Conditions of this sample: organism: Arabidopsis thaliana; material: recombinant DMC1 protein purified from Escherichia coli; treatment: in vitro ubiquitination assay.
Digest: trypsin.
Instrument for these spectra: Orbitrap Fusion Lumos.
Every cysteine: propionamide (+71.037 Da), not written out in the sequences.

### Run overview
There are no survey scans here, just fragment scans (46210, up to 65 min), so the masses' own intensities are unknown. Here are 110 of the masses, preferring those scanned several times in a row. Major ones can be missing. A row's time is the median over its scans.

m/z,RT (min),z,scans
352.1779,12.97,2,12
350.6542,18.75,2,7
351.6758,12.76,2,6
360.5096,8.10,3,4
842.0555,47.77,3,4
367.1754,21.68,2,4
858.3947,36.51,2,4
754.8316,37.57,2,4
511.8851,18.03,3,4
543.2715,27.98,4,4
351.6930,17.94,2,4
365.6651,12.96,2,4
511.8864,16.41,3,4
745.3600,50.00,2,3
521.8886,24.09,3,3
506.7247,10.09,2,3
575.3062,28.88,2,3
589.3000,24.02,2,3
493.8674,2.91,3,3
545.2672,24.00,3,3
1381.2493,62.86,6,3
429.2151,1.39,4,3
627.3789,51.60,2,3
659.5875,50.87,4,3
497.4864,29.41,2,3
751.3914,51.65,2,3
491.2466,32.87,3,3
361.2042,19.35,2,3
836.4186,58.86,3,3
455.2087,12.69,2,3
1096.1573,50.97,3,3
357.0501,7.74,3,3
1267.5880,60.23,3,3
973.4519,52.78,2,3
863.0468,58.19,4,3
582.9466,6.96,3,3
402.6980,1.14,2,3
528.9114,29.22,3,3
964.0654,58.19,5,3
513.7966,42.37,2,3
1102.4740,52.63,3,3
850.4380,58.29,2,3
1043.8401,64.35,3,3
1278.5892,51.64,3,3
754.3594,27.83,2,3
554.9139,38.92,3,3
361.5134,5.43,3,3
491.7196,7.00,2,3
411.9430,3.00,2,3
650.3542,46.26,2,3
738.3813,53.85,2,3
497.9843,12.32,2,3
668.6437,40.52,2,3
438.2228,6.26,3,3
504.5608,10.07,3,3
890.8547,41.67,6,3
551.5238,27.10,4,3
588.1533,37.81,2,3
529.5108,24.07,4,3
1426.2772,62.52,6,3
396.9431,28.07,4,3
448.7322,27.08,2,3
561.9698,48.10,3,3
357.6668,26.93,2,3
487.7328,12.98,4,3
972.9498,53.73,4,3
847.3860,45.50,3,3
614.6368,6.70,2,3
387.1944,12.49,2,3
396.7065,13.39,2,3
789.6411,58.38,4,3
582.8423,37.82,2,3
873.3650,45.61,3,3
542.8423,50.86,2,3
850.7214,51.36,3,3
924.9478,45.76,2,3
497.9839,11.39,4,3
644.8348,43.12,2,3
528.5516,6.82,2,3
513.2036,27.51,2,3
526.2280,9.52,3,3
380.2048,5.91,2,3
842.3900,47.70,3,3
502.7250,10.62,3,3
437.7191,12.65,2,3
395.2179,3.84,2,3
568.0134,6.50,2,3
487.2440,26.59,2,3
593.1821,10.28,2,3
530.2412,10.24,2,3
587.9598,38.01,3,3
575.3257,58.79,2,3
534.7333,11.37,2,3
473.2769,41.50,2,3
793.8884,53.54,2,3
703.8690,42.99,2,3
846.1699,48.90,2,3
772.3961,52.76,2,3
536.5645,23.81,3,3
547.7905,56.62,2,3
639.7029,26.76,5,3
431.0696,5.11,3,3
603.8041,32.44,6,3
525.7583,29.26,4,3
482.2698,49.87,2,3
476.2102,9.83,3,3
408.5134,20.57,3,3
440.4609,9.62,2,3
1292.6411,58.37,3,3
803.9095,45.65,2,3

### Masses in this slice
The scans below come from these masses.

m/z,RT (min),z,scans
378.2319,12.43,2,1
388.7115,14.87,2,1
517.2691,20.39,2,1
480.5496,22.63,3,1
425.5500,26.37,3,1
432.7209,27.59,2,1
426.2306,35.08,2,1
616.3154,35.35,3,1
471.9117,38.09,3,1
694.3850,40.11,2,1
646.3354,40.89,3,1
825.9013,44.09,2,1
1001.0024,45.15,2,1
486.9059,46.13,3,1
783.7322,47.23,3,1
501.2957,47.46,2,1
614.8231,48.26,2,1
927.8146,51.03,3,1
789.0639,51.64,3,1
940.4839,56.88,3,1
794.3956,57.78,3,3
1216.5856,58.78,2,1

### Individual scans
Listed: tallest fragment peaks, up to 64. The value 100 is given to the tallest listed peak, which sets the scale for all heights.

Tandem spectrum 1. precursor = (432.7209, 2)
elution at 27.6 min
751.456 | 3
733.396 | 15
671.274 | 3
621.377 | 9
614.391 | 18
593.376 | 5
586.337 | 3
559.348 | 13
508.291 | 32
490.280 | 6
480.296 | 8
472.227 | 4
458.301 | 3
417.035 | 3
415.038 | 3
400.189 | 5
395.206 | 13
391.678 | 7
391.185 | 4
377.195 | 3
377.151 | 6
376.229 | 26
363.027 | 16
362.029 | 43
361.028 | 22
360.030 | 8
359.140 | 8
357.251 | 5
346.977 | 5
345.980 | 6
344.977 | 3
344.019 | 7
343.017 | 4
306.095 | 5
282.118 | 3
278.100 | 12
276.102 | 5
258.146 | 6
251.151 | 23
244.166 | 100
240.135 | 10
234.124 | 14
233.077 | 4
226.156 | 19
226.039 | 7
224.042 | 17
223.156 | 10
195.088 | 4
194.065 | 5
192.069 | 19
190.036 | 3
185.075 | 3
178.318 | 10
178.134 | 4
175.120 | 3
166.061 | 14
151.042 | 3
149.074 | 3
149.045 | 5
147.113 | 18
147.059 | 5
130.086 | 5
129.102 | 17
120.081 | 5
Peak annotations:
y1-H2O: 129.102
y1-NH3: 130.086
y1: 147.113
y2-H2O: 226.156
y2: 244.166
a2: 278.100
b2: 306.095
y3: 357.251
int. CTT-H2O: 359.140
int. CTT: 377.151
y4: 458.301
y5: 559.348
y6: 733.396
Ranking:
  MCTTLPK, 95%

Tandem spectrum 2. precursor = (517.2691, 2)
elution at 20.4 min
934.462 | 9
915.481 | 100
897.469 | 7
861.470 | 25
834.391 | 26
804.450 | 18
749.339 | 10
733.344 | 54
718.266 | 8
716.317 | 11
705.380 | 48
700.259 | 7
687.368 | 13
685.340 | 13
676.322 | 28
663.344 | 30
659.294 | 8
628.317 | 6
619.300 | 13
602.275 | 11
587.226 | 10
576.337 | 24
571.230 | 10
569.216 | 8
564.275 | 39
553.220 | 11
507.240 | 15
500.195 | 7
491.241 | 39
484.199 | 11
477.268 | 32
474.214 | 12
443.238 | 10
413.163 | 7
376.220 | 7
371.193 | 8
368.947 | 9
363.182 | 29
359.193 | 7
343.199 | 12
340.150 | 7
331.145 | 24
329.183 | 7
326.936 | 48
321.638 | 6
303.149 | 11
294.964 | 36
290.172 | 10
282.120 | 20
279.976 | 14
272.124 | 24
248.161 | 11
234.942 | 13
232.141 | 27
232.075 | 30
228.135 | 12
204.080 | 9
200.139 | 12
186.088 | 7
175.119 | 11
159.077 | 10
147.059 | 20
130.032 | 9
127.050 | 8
Peak annotations:
y1: 175.119
b3: 272.124
a4: 343.199
b4: 371.193
y6: 564.275
y7: 663.344
y10: 934.462
Ranking:
  VGDVVGTGSSR, 90%

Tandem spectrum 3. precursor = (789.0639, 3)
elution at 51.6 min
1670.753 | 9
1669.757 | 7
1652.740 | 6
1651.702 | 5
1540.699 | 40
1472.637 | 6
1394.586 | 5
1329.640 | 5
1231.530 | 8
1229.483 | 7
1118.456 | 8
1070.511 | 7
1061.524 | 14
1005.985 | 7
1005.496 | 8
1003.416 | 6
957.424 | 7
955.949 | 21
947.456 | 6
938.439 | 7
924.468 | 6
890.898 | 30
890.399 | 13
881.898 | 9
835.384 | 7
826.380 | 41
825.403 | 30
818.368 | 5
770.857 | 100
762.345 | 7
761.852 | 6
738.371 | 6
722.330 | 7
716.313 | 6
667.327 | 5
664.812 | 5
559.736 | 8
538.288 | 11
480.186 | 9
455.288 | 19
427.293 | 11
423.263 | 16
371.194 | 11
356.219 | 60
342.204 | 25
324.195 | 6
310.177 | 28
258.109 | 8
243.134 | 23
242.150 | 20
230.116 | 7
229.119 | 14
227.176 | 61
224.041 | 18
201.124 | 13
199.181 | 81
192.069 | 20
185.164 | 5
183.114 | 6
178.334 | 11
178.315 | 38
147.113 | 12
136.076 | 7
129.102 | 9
Peak annotations:
y1-H2O: 129.102
imm. Y: 136.076
y1: 147.113
a2: 199.181
int. EV-CO: 201.124
b2: 227.176
int. EV: 229.119
int. LQ: 242.150
int. LE: 243.134
int. QE: 258.109
y2: 310.177
int. LEV-H2O: 324.195
int. LEV: 342.204
b3: 356.219
int. LQE: 371.194
y3: 423.263
a4: 427.293
b4: 455.288
int. PDNH[Oxidation]: 480.186
y4: 538.288
y11(2+): 664.812
y5: 667.327
int. PDNH[Oxidation]HV: 716.313
y12(2+): 722.330
y6: 738.371
y13-H2O(2+): 761.852
y13-NH3(2+): 762.345
y13(2+): 770.857
y7: 825.403
y14-H2O(2+): 826.380
y14(2+): 835.384
y15-H2O(2+): 890.399
y15-NH3(2+): 890.898
y8: 924.468
y16(2+): 955.949
y17(2+): 1005.496
y9: 1061.524
y13: 1540.699
y14-NH3: 1652.740
y14: 1669.757
y14 13C: 1670.753
Ranking:
  ILEVLQEPDNH[Oxidation]HVSAEDLYK, 70%
  something else, 30%

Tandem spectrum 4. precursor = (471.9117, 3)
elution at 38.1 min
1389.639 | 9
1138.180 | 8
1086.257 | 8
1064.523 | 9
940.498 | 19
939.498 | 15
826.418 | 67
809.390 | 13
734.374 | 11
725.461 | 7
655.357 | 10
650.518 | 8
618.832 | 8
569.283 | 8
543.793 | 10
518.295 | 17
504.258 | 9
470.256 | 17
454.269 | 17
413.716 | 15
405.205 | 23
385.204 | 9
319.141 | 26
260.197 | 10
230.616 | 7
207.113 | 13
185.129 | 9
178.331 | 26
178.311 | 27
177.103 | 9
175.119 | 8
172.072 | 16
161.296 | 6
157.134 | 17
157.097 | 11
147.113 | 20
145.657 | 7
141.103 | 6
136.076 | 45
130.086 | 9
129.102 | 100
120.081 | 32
Peak annotations:
imm. F: 120.081
a2: 129.102
b2: 157.097
int. NG: 172.072
y1: 175.119
int. NGF: 319.141
y6(2+): 385.204
y3: 405.205
y7(2+): 413.716
y8(2+): 470.256
y4: 518.295
y9(2+): 543.793
y5: 655.357
y7-NH3: 809.390
y7: 826.418
y8: 939.498
Ranking:
  GVNGFIGNHLTER, 90%

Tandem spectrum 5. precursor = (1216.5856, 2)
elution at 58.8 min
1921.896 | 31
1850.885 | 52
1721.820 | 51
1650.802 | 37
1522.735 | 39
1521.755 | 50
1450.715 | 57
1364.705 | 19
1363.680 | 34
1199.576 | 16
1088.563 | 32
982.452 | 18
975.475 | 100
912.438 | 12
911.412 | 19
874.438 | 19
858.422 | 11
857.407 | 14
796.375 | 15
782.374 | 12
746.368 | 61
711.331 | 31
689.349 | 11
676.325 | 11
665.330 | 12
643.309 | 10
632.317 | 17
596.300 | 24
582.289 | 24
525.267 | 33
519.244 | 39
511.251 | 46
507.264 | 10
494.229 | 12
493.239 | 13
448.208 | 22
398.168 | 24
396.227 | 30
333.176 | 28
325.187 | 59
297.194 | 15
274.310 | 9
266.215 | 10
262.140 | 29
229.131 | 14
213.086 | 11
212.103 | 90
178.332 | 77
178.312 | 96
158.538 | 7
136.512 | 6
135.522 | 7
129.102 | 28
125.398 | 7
Peak annotations:
int. PN: 212.103
y2: 262.140
int. PNL: 325.187
y3: 333.176
int. APNL: 396.227
b4: 398.168
y4: 448.208
b5-H2O: 493.239
b5-NH3: 494.229
b5: 511.251
y5: 519.244
int. PNLAE: 525.267
b6: 582.289
y6: 632.317
y7: 689.349
b7: 711.331
y8: 746.368
b8: 782.374
y9-NH3: 857.407
y9: 874.438
b9: 911.412
y10: 975.475
b10: 982.452
y11: 1088.563
y12-NH3: 1199.576
y13: 1363.680
y14: 1450.715
y15: 1521.755
y16: 1650.802
y17: 1721.820
y18: 1850.885
y19: 1921.896
Ranking:
  DAPNLAEAEASFQITQGGIADAKD, 99%

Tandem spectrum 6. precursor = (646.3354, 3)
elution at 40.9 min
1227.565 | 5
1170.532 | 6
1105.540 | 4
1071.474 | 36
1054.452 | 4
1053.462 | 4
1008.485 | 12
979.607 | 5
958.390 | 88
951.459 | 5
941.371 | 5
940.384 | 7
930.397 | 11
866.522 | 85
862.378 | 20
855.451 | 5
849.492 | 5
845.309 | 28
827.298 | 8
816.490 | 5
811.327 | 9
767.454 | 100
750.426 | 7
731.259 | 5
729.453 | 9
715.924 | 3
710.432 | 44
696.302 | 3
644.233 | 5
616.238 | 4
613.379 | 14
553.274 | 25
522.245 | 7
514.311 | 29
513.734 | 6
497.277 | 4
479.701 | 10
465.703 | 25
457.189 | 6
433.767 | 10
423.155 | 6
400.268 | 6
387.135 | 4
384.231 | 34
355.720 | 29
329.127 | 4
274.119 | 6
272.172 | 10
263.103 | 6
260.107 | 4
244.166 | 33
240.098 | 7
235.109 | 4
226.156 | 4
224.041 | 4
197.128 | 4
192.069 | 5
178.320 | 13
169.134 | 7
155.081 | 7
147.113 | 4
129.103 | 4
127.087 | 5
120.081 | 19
Peak annotations:
imm. F: 120.081
int. GP-CO: 127.087
int. GP: 155.081
int. PV-CO: 169.134
int. PV: 197.128
int. KP: 226.156
a2: 235.109
b2: 263.103
y2: 272.172
y6(2+): 355.720
y7(2+): 384.231
y3: 400.268
b7(2+): 423.155
y8(2+): 433.767
b8(2+): 479.701
y4: 514.311
y5: 613.379
a5: 616.238
b5: 644.233
y6: 710.432
y13(2+): 715.924
b6: 731.259
y7-NH3: 750.426
y7: 767.454
b7-H2O: 827.298
b7: 845.309
y8-NH3: 849.492
y8: 866.522
a8: 930.397
b8-H2O: 940.384
b8-NH3: 941.371
b8: 958.390
y9: 979.607
b9-H2O: 1053.462
b9-NH3: 1054.452
b9: 1071.474
b11: 1227.565
Ranking:
  FDEDHSNLIVGPVNKPR, 99%

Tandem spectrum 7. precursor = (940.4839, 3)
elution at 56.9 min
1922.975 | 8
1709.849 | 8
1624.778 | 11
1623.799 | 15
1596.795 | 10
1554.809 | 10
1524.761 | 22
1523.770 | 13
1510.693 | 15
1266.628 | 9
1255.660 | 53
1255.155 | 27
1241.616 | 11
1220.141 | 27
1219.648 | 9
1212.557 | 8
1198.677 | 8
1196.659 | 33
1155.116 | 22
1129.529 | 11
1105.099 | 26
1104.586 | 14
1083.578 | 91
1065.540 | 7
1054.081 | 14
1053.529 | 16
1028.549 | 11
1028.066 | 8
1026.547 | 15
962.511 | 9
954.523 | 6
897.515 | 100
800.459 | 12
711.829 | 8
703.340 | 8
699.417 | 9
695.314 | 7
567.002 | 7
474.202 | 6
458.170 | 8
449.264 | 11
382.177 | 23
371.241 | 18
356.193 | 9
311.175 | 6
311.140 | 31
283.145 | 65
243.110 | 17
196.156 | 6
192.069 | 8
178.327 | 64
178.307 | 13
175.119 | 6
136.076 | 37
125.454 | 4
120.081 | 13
Peak annotations:
imm. F: 120.081
imm. Y: 136.076
y1: 175.119
a2: 283.145
b2: 311.140
y3: 371.241
b3: 382.177
y8(2+): 449.264
int. PDCA: 458.170
int. DCAI: 474.202
b6-H2O: 695.314
y6: 699.417
b12-NH3(2+): 711.829
y7: 800.459
y8: 897.515
y9: 1026.547
b9: 1053.529
y19(2+): 1054.081
y10: 1083.578
y20(2+): 1104.586
y21(2+): 1155.116
y11: 1196.659
y22(2+): 1219.648
y23(2+): 1255.155
y23(2+) 13C: 1255.660
b13: 1510.693
y14: 1554.809
b14: 1623.799
y17: 1922.975
Ranking:
  YFAETTALRPDCAIIGEPTSLQPVR, 99%

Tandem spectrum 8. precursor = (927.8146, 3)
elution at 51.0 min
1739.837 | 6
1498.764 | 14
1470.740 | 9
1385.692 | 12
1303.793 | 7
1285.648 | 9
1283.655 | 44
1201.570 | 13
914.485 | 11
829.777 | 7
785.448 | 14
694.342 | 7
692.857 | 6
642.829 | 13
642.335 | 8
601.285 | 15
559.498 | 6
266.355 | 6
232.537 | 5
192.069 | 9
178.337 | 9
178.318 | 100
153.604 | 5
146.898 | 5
Peak annotations:
b11(2+): 601.285
y12(2+): 642.335
y7: 785.448
y8: 914.485
b11: 1201.570
y12: 1283.655
b13: 1385.692
b14: 1498.764
Ranking:
  LGNTRPCTTADLALPGSQEPAEVTLR, 60%
  something else, 40%

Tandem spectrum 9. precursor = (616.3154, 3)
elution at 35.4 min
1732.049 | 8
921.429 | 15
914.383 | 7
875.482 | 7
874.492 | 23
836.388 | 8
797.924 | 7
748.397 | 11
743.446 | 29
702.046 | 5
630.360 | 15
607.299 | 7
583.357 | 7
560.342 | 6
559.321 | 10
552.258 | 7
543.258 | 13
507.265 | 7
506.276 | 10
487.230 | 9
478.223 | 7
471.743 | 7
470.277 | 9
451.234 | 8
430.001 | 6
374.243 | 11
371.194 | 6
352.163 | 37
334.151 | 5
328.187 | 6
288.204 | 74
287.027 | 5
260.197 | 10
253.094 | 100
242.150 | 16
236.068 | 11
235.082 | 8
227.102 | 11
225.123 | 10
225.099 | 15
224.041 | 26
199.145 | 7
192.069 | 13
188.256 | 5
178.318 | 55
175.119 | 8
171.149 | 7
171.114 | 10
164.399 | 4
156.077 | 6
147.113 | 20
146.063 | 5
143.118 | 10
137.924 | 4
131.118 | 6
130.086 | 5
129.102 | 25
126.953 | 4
Peak annotations:
y1-H2O: 129.102
y1-NH3: 130.086
y1: 147.113
int. VV-CO: 171.149
int. VV: 199.145
a2: 225.099
b2-H2O: 235.082
int. LAG: 242.150
b2: 253.094
y2: 260.197
b3-H2O: 334.151
b3: 352.163
int. VVDG: 371.194
y3: 374.243
b4: 451.234
b9-H2O(2+): 478.223
b9(2+): 487.230
y9(2+): 506.276
y5: 559.321
y6: 630.360
y7: 743.446
y14(2+): 748.397
y15(2+): 797.924
b8: 836.388
y8: 874.492
Ranking:
  DHVVVDGNHMLAGQNLK, 99%

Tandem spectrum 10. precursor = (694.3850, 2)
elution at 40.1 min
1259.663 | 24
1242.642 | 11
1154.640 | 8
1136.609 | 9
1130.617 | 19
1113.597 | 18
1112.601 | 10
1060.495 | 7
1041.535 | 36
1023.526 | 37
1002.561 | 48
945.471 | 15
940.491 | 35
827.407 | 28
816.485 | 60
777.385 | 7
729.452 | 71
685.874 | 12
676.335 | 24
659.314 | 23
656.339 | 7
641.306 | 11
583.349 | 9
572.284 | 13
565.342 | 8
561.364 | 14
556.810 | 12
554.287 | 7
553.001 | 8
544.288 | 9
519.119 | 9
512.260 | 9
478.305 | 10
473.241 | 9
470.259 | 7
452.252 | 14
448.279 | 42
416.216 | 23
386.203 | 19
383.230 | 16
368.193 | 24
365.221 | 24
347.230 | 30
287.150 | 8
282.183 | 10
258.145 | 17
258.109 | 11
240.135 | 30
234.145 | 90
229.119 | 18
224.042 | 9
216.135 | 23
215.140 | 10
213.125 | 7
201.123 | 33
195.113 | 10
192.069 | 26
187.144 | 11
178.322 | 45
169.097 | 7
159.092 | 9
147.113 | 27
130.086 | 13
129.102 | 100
Peak annotations:
y1-H2O: 129.102
y1-NH3: 130.086
y1: 147.113
imm. W: 159.092
int. PA: 169.097
int. LT-CO: 187.144
int. IS: 201.123
int. LT: 215.140
y2-H2O: 216.135
y2: 234.145
b2-H2O: 240.135
int. EQ: 258.109
b2: 258.145
int. PAL: 282.183
y3: 347.230
b3-H2O: 368.193
int. PALT: 383.230
b3: 386.203
y4: 448.279
b9-H2O(2+): 512.260
a4: 544.288
y10-H2O(2+): 556.810
y5: 561.364
b4: 572.284
int. PALTIS: 583.349
b5-H2O: 641.306
b5: 659.314
prec-NH3(2+): 685.874
y7: 729.452
y8: 816.485
b7: 827.407
b8: 940.491
y9: 1002.561
b9-H2O: 1023.526
b9: 1041.535
y10-H2O: 1112.601
y10-NH3: 1113.597
y10: 1130.617
b10-H2O: 1136.609
y11-NH3: 1242.642
y11: 1259.663
Ranking:
  KEQWSPALTISK, 99%

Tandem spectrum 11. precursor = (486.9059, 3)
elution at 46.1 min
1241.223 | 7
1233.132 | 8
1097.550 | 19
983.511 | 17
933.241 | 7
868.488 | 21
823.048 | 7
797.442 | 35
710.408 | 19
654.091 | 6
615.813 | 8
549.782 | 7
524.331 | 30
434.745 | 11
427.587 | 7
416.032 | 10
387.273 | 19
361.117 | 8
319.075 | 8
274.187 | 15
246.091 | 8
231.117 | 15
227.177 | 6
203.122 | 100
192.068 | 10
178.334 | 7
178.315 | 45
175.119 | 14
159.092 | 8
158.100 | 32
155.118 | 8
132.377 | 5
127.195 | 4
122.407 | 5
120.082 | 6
Peak annotations:
imm. W: 159.092
y1: 175.119
a2: 203.122
b2: 231.117
int. MN: 246.091
y2: 274.187
int. MND: 361.117
y3: 387.273
y7(2+): 434.745
y4: 524.331
y5: 710.408
y6: 797.442
y7: 868.488
y8: 983.511
y9: 1097.550
Ranking:
  MVMNDASWHLVR, 99%

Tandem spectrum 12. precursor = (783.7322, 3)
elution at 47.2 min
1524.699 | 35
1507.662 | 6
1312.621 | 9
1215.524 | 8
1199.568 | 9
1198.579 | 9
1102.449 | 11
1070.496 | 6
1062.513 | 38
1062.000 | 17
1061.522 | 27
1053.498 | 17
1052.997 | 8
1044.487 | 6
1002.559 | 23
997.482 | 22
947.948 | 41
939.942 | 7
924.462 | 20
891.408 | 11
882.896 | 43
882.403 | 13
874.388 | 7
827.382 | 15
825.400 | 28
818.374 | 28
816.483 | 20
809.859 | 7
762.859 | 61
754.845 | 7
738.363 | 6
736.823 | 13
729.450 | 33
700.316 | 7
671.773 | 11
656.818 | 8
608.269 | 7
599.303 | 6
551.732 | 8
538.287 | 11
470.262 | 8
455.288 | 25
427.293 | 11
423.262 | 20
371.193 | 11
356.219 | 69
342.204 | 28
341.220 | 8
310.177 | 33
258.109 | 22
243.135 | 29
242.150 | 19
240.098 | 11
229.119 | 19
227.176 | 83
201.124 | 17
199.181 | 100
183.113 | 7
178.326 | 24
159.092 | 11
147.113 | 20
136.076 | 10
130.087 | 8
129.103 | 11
Peak annotations:
y1-H2O: 129.103
y1-NH3: 130.087
imm. Y: 136.076
y1: 147.113
a2: 199.181
int. EV-CO: 201.124
b2: 227.176
int. EV: 229.119
int. QE-H2O: 240.098
int. LQ: 242.150
int. LE: 243.135
int. QE: 258.109
y2: 310.177
int. VLQ: 341.220
int. LEV: 342.204
b3: 356.219
int. LQE: 371.193
y3: 423.262
a4: 427.293
b4: 455.288
int. EVLQ: 470.262
y4: 538.287
y11(2+): 656.818
int. PDNHHV: 700.316
y6: 738.363
y13(2+): 762.859
y14-H2O(2+): 818.374
y7: 825.400
y14(2+): 827.382
y15-H2O(2+): 882.403
y15-NH3(2+): 882.896
y15(2+): 891.408
y8: 924.462
y16(2+): 947.948
y17(2+): 997.482
y9-NH3: 1044.487
y18-H2O(2+): 1052.997
y18-NH3(2+): 1053.498
y9: 1061.522
y18(2+): 1062.000
y10: 1198.579
y11: 1312.621
y13-NH3: 1507.662
y13: 1524.699
Ranking:
  ILEVLQEPDNHHVSAEDLYK, 99%

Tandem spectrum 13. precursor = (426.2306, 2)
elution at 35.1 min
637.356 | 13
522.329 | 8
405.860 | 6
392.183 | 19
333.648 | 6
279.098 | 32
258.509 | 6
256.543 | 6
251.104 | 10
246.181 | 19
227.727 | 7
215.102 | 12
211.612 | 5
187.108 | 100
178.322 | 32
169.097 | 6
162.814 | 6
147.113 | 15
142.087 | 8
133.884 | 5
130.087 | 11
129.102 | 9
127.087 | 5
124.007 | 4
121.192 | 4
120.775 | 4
Peak annotations:
y1-H2O: 129.102
y1-NH3: 130.087
y1: 147.113
a2: 187.108
b2: 215.102
y2: 246.181
int. DY-CO: 251.104
int. DY: 279.098
int. DYI: 392.183
y4: 522.329
y5: 637.356
Ranking:
  DVDYIVK, 70%
  something else, 30%

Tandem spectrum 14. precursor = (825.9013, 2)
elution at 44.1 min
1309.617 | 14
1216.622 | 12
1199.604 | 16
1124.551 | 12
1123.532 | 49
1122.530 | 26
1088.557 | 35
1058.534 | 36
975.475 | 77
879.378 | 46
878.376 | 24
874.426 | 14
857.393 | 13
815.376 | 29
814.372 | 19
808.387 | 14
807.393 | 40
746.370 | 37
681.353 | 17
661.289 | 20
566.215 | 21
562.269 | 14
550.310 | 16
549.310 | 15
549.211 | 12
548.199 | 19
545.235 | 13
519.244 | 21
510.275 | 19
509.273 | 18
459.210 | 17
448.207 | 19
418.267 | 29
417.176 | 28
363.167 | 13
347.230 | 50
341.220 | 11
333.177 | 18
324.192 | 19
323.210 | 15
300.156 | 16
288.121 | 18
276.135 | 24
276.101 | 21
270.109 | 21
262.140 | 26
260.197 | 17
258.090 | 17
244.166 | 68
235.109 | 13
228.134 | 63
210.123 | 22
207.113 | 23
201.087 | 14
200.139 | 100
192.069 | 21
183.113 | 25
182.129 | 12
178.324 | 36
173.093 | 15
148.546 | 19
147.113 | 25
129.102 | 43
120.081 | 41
Against scan 5, the neutral mass is about 781.37 Da lighter. Shared peaks include that scan's y2, y3, y4, y5, y8, y9, y10 and y11. Shifted by that mass: scan 5's b10 to 201.087 (b2 here).
Peak annotations:
imm. F: 120.081
a2: 173.093
b2: 201.087
int. GGI: 228.134
y2: 262.140
b3-H2O: 270.109
b3: 288.121
int. IAD: 300.156
y3: 333.177
int. SFQ: 363.167
b4-H2O: 417.176
y4: 448.207
y5: 519.244
b5-H2O: 545.235
y8: 746.370
y9-NH3: 857.393
y9: 874.426
y10: 975.475
y11: 1088.557
y12-NH3: 1199.604
y12: 1216.622
Ranking:
  EASFQITQGGIADAKD, 99%

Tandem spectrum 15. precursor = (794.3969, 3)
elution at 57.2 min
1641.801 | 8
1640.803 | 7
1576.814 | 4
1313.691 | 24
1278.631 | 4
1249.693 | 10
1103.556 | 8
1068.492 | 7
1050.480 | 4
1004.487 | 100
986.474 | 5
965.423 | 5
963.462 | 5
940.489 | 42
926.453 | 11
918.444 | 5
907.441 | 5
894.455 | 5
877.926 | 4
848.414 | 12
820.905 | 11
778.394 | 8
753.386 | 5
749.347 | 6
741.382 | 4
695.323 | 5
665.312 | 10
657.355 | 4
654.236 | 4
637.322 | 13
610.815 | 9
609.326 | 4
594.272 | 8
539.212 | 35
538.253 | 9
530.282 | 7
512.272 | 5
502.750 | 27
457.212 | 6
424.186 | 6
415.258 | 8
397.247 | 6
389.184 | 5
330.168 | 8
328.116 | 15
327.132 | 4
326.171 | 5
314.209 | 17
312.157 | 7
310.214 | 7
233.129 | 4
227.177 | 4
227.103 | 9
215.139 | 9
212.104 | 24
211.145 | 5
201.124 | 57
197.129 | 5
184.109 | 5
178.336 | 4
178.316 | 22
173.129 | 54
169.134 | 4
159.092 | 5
Peak annotations:
int. VP-CO: 169.134
a2: 173.129
int. PN-CO: 184.109
int. VP: 197.129
b2: 201.124
int. PL: 211.145
int. PN: 212.104
int. LT: 215.139
int. PE: 227.103
int. LL: 227.177
int. PLV: 310.214
int. LTD-H2O: 312.157
b3: 314.209
int. DPL: 326.171
int. DPN: 327.132
int. PDD: 328.116
int. LTD: 330.168
b4-H2O: 397.247
b4: 415.258
int. DPNP: 424.186
y3: 457.212
y8(2+): 502.750
b5-H2O: 512.272
b5: 530.282
int. PDDPL: 538.253
int. PNPDD: 539.212
y4: 594.272
b6-H2O: 609.326
int. PDDPLV: 637.322
y11(2+): 657.355
y5: 665.312
int. PEIAHM[Oxidation]: 695.323
b7: 741.382
y6: 778.394
y14(2+): 820.905
y15(2+): 877.926
y16-CH4SO(2+): 894.455
y7: 907.441
y16(2+): 926.453
y8-CH4SO: 940.489
y8-H2O: 986.474
y8: 1004.487
b10-H2O: 1050.480
b10: 1068.492
y9: 1103.556
y11-CH4SO: 1249.693
b12: 1278.631
y11: 1313.691
y14-CH4SO: 1576.814
y14: 1640.803
y14 13C: 1641.801
Ranking:
  SLLTDPNPDDPLVPEIAHM[Oxidation]YK, 99%

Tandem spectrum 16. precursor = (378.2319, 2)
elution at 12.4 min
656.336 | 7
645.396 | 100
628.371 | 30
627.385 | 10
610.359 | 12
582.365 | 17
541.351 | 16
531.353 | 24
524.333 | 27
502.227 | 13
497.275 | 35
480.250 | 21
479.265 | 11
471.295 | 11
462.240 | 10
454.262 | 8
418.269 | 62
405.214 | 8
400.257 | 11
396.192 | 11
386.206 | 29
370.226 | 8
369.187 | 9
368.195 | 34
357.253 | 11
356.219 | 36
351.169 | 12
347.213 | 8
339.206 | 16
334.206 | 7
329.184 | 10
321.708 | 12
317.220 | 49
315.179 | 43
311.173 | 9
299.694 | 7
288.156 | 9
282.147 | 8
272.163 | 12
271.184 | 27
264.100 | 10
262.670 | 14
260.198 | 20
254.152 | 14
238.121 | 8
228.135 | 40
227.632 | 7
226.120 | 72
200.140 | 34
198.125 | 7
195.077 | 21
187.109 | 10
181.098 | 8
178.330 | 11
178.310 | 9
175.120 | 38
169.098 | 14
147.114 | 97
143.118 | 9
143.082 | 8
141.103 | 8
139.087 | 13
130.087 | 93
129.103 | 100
Peak annotations: no assignments
Ranking: no confident match

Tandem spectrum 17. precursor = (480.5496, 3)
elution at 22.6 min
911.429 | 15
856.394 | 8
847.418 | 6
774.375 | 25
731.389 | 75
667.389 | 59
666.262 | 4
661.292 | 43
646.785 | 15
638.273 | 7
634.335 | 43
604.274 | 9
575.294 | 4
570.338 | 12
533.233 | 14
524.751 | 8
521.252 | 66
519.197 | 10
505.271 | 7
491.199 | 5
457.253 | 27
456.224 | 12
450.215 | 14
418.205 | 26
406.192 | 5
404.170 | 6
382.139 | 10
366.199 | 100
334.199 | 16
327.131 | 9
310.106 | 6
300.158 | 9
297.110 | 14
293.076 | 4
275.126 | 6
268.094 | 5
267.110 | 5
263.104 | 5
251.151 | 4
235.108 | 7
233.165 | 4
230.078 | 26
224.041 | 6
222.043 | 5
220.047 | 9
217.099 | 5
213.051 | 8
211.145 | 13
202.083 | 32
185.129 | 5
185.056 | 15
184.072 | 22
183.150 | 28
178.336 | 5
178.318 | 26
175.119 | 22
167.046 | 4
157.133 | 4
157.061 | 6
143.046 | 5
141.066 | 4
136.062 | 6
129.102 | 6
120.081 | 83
Peak annotations:
imm. F: 120.081
y1: 175.119
a2: 235.108
b2: 263.104
int. DEH: 382.139
int. EHH: 404.170
y4: 418.205
y9(2+): 456.224
int. DEHH: 519.197
y10(2+): 524.751
y5: 533.233
y6: 604.274
y12-NH3(2+): 638.273
y12(2+): 646.785
y7: 661.292
b5: 666.262
y8: 774.375
y9: 911.429
Ranking:
  FDEHHLGADGADR, 99%
Probable co-eluting peptide: NDPLAM[Oxidation]QR [z=2] - b2 230.078, b3 327.131, y3 450.215, y4 521.252, y5 634.335, y6 731.389

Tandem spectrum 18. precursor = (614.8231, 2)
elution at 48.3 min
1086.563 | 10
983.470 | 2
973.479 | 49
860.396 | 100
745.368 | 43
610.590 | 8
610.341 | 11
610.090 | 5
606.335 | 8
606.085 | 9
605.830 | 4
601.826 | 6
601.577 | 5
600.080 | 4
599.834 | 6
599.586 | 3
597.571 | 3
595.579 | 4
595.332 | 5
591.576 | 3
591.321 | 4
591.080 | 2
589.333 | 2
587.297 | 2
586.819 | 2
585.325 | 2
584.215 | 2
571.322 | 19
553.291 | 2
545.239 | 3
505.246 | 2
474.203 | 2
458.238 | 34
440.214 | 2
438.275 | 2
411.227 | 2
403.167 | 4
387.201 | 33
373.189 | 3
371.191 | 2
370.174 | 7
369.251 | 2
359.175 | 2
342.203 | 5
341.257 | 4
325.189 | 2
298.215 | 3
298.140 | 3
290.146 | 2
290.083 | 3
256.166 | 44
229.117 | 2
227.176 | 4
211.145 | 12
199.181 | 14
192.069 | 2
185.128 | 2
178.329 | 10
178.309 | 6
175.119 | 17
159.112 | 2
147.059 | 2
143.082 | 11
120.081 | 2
Peak annotations:
b2: 143.082
y1: 175.119
int. AL: 185.128
int. LI-CO: 199.181
int. LI: 227.176
int. ID: 229.117
b3: 256.166
int. DC: 290.083
y2: 290.146
int. ALI: 298.215
a4: 341.257
int. LID: 342.203
int. CLA: 359.175
b4: 369.251
y3-NH3: 370.174
y6(2+): 373.189
y3: 387.201
int. IDC: 403.167
y4: 458.238
int. DCLA: 474.203
y5: 571.322
y6: 745.368
y7: 860.396
y8: 973.479
y9: 1086.563
Ranking:
  AALIDCLAPDR, 99%

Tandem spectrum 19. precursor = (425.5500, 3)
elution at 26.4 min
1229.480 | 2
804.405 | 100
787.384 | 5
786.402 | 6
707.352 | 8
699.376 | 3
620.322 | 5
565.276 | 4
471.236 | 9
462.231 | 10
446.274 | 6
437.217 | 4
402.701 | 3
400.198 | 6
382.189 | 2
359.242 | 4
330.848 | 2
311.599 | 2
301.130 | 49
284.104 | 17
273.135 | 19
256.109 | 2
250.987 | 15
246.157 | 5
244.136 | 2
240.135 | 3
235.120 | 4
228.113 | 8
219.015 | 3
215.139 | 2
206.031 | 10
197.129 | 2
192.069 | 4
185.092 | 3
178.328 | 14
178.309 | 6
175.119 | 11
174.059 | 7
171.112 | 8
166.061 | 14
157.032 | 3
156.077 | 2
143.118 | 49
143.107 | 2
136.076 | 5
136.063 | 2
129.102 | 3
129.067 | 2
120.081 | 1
Peak annotations:
imm. Y: 136.076
a2: 143.118
b2: 171.112
y1: 175.119
int. PS: 185.092
int. HP: 235.120
y2: 246.157
int. YH-CO: 273.135
int. YH: 301.130
y3: 359.242
int. VYH: 400.198
y4: 446.274
y8-H2O(2+): 462.231
b4: 471.236
y5: 620.322
y6: 707.352
y7-H2O: 786.402
y7-NH3: 787.384
y7: 804.405
Ranking:
  AVYHPSCSLAR, 99%

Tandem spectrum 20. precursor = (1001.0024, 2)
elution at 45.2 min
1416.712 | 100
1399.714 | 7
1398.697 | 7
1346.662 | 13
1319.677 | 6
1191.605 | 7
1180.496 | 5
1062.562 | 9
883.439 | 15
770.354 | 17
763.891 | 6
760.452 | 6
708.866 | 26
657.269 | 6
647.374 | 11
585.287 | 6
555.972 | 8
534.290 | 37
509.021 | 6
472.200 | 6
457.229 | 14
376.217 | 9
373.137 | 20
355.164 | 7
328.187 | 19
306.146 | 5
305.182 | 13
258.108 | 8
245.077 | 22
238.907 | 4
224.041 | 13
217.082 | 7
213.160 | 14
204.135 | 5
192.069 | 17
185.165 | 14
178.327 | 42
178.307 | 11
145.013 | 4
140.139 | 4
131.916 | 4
Peak annotations:
a2: 185.165
y2: 204.135
b2: 213.160
int. DE-CO: 217.082
int. DE: 245.077
int. EQ: 258.108
y3: 305.182
b3: 328.187
int. EQP: 355.164
int. DEQ: 373.137
y4: 376.217
b4: 457.229
y6: 534.290
b5: 585.287
y7: 647.374
int. PGAECQ: 657.269
y14(2+): 708.866
y8: 760.452
y15-H2O(2+): 763.891
y10: 1062.562
y11: 1191.605
y13: 1319.677
y14-H2O: 1398.697
y14: 1416.712
Ranking:
  IVDEQPGAECQLIGTATGK, 99%

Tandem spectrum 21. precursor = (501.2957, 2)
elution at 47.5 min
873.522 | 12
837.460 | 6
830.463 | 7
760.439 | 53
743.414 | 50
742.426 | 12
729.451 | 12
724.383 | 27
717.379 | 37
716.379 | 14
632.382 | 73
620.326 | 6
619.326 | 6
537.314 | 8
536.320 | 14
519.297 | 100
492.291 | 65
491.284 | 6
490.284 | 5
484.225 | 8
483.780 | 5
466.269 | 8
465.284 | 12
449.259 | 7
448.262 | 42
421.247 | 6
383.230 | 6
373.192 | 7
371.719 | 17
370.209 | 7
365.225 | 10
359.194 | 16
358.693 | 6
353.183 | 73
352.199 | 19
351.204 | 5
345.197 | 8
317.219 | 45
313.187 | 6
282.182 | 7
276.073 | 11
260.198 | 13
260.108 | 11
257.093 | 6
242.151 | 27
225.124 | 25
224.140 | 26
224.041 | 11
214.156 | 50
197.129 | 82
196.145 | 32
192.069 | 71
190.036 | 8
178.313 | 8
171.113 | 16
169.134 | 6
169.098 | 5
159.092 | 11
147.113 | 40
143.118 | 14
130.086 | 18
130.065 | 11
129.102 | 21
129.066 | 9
Peak annotations:
y1-H2O: 129.102
y1-NH3: 130.086
int. GL-CO: 143.118
y1: 147.113
int. GL: 171.113
a2: 214.156
b2-H2O: 224.140
b2-NH3: 225.124
b2: 242.151
int. AMG: 260.108
y2: 260.198
int. QIA: 313.187
y3: 317.219
b3-H2O: 352.199
b3-NH3: 353.183
b3: 370.209
int. IAMG: 373.192
y4: 448.262
b4-H2O: 465.284
b4-NH3: 466.269
prec-H2O(2+): 492.291
y5: 519.297
b5-H2O: 536.320
y6: 632.382
b7-H2O: 724.383
y7-NH3: 743.414
y7: 760.439
b8-H2O: 837.460
y8: 873.522
Ranking:
  QLQIAMGLK, 99%

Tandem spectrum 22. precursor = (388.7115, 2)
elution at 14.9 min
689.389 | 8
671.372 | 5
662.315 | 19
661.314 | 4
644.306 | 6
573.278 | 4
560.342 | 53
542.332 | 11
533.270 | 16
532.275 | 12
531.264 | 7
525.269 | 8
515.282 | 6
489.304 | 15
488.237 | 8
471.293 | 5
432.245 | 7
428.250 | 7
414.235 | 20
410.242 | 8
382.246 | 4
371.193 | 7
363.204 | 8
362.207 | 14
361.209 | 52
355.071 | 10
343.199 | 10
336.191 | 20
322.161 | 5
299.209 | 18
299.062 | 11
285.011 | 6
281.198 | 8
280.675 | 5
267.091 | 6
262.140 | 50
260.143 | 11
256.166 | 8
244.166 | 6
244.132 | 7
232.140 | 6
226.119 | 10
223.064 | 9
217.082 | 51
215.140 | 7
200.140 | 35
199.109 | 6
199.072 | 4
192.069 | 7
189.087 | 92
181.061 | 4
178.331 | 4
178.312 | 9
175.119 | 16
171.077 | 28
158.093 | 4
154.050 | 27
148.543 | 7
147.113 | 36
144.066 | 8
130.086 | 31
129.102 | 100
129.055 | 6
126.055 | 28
Peak annotations:
y1-H2O: 129.102
y1-NH3: 130.086
y1: 147.113
a2: 189.087
b2-H2O: 199.072
int. AK: 200.140
b2: 217.082
y2-H2O: 244.132
y2: 262.140
y5(2+): 280.675
int. AKV: 299.209
y6-H2O(2+): 336.191
y3-H2O: 343.199
y3: 361.209
int. AKVD: 414.235
int. EAKV: 428.250
y4-H2O: 471.293
y4: 489.304
b5: 515.282
y5-H2O: 542.332
y5: 560.342
y6-H2O: 671.372
y6: 689.389
Ranking:
  SEAKVDK, 99%

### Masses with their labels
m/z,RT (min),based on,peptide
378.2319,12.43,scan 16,unassigned
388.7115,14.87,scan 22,SEAKVDK
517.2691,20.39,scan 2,VGDVVGTGSSR
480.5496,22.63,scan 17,FDEHHLGADGADR
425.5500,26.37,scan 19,AVYHPSCSLAR
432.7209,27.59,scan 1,MCTTLPK
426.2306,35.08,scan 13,DVDYIVK (uncertain)
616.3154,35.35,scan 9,DHVVVDGNHMLAGQNLK
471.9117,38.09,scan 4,GVNGFIGNHLTER
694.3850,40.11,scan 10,KEQWSPALTISK
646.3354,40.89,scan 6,FDEDHSNLIVGPVNKPR
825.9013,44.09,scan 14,EASFQITQGGIADAKD
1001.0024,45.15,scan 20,IVDEQPGAECQLIGTATGK
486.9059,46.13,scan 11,MVMNDASWHLVR
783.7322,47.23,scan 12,ILEVLQEPDNHHVSAEDLYK
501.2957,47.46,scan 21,QLQIAMGLK
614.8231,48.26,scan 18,AALIDCLAPDR
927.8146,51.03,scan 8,LGNTRPCTTADLALPGSQEPAEVTLR (uncertain)
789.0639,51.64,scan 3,ILEVLQEPDNH[Oxidation]HVSAEDLYK (uncertain)
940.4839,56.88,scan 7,YFAETTALRPDCAIIGEPTSLQPVR
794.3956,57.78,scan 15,SLLTDPNPDDPLVPEIAHM[Oxidation]YK
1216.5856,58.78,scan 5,DAPNLAEAEASFQITQGGIADAKD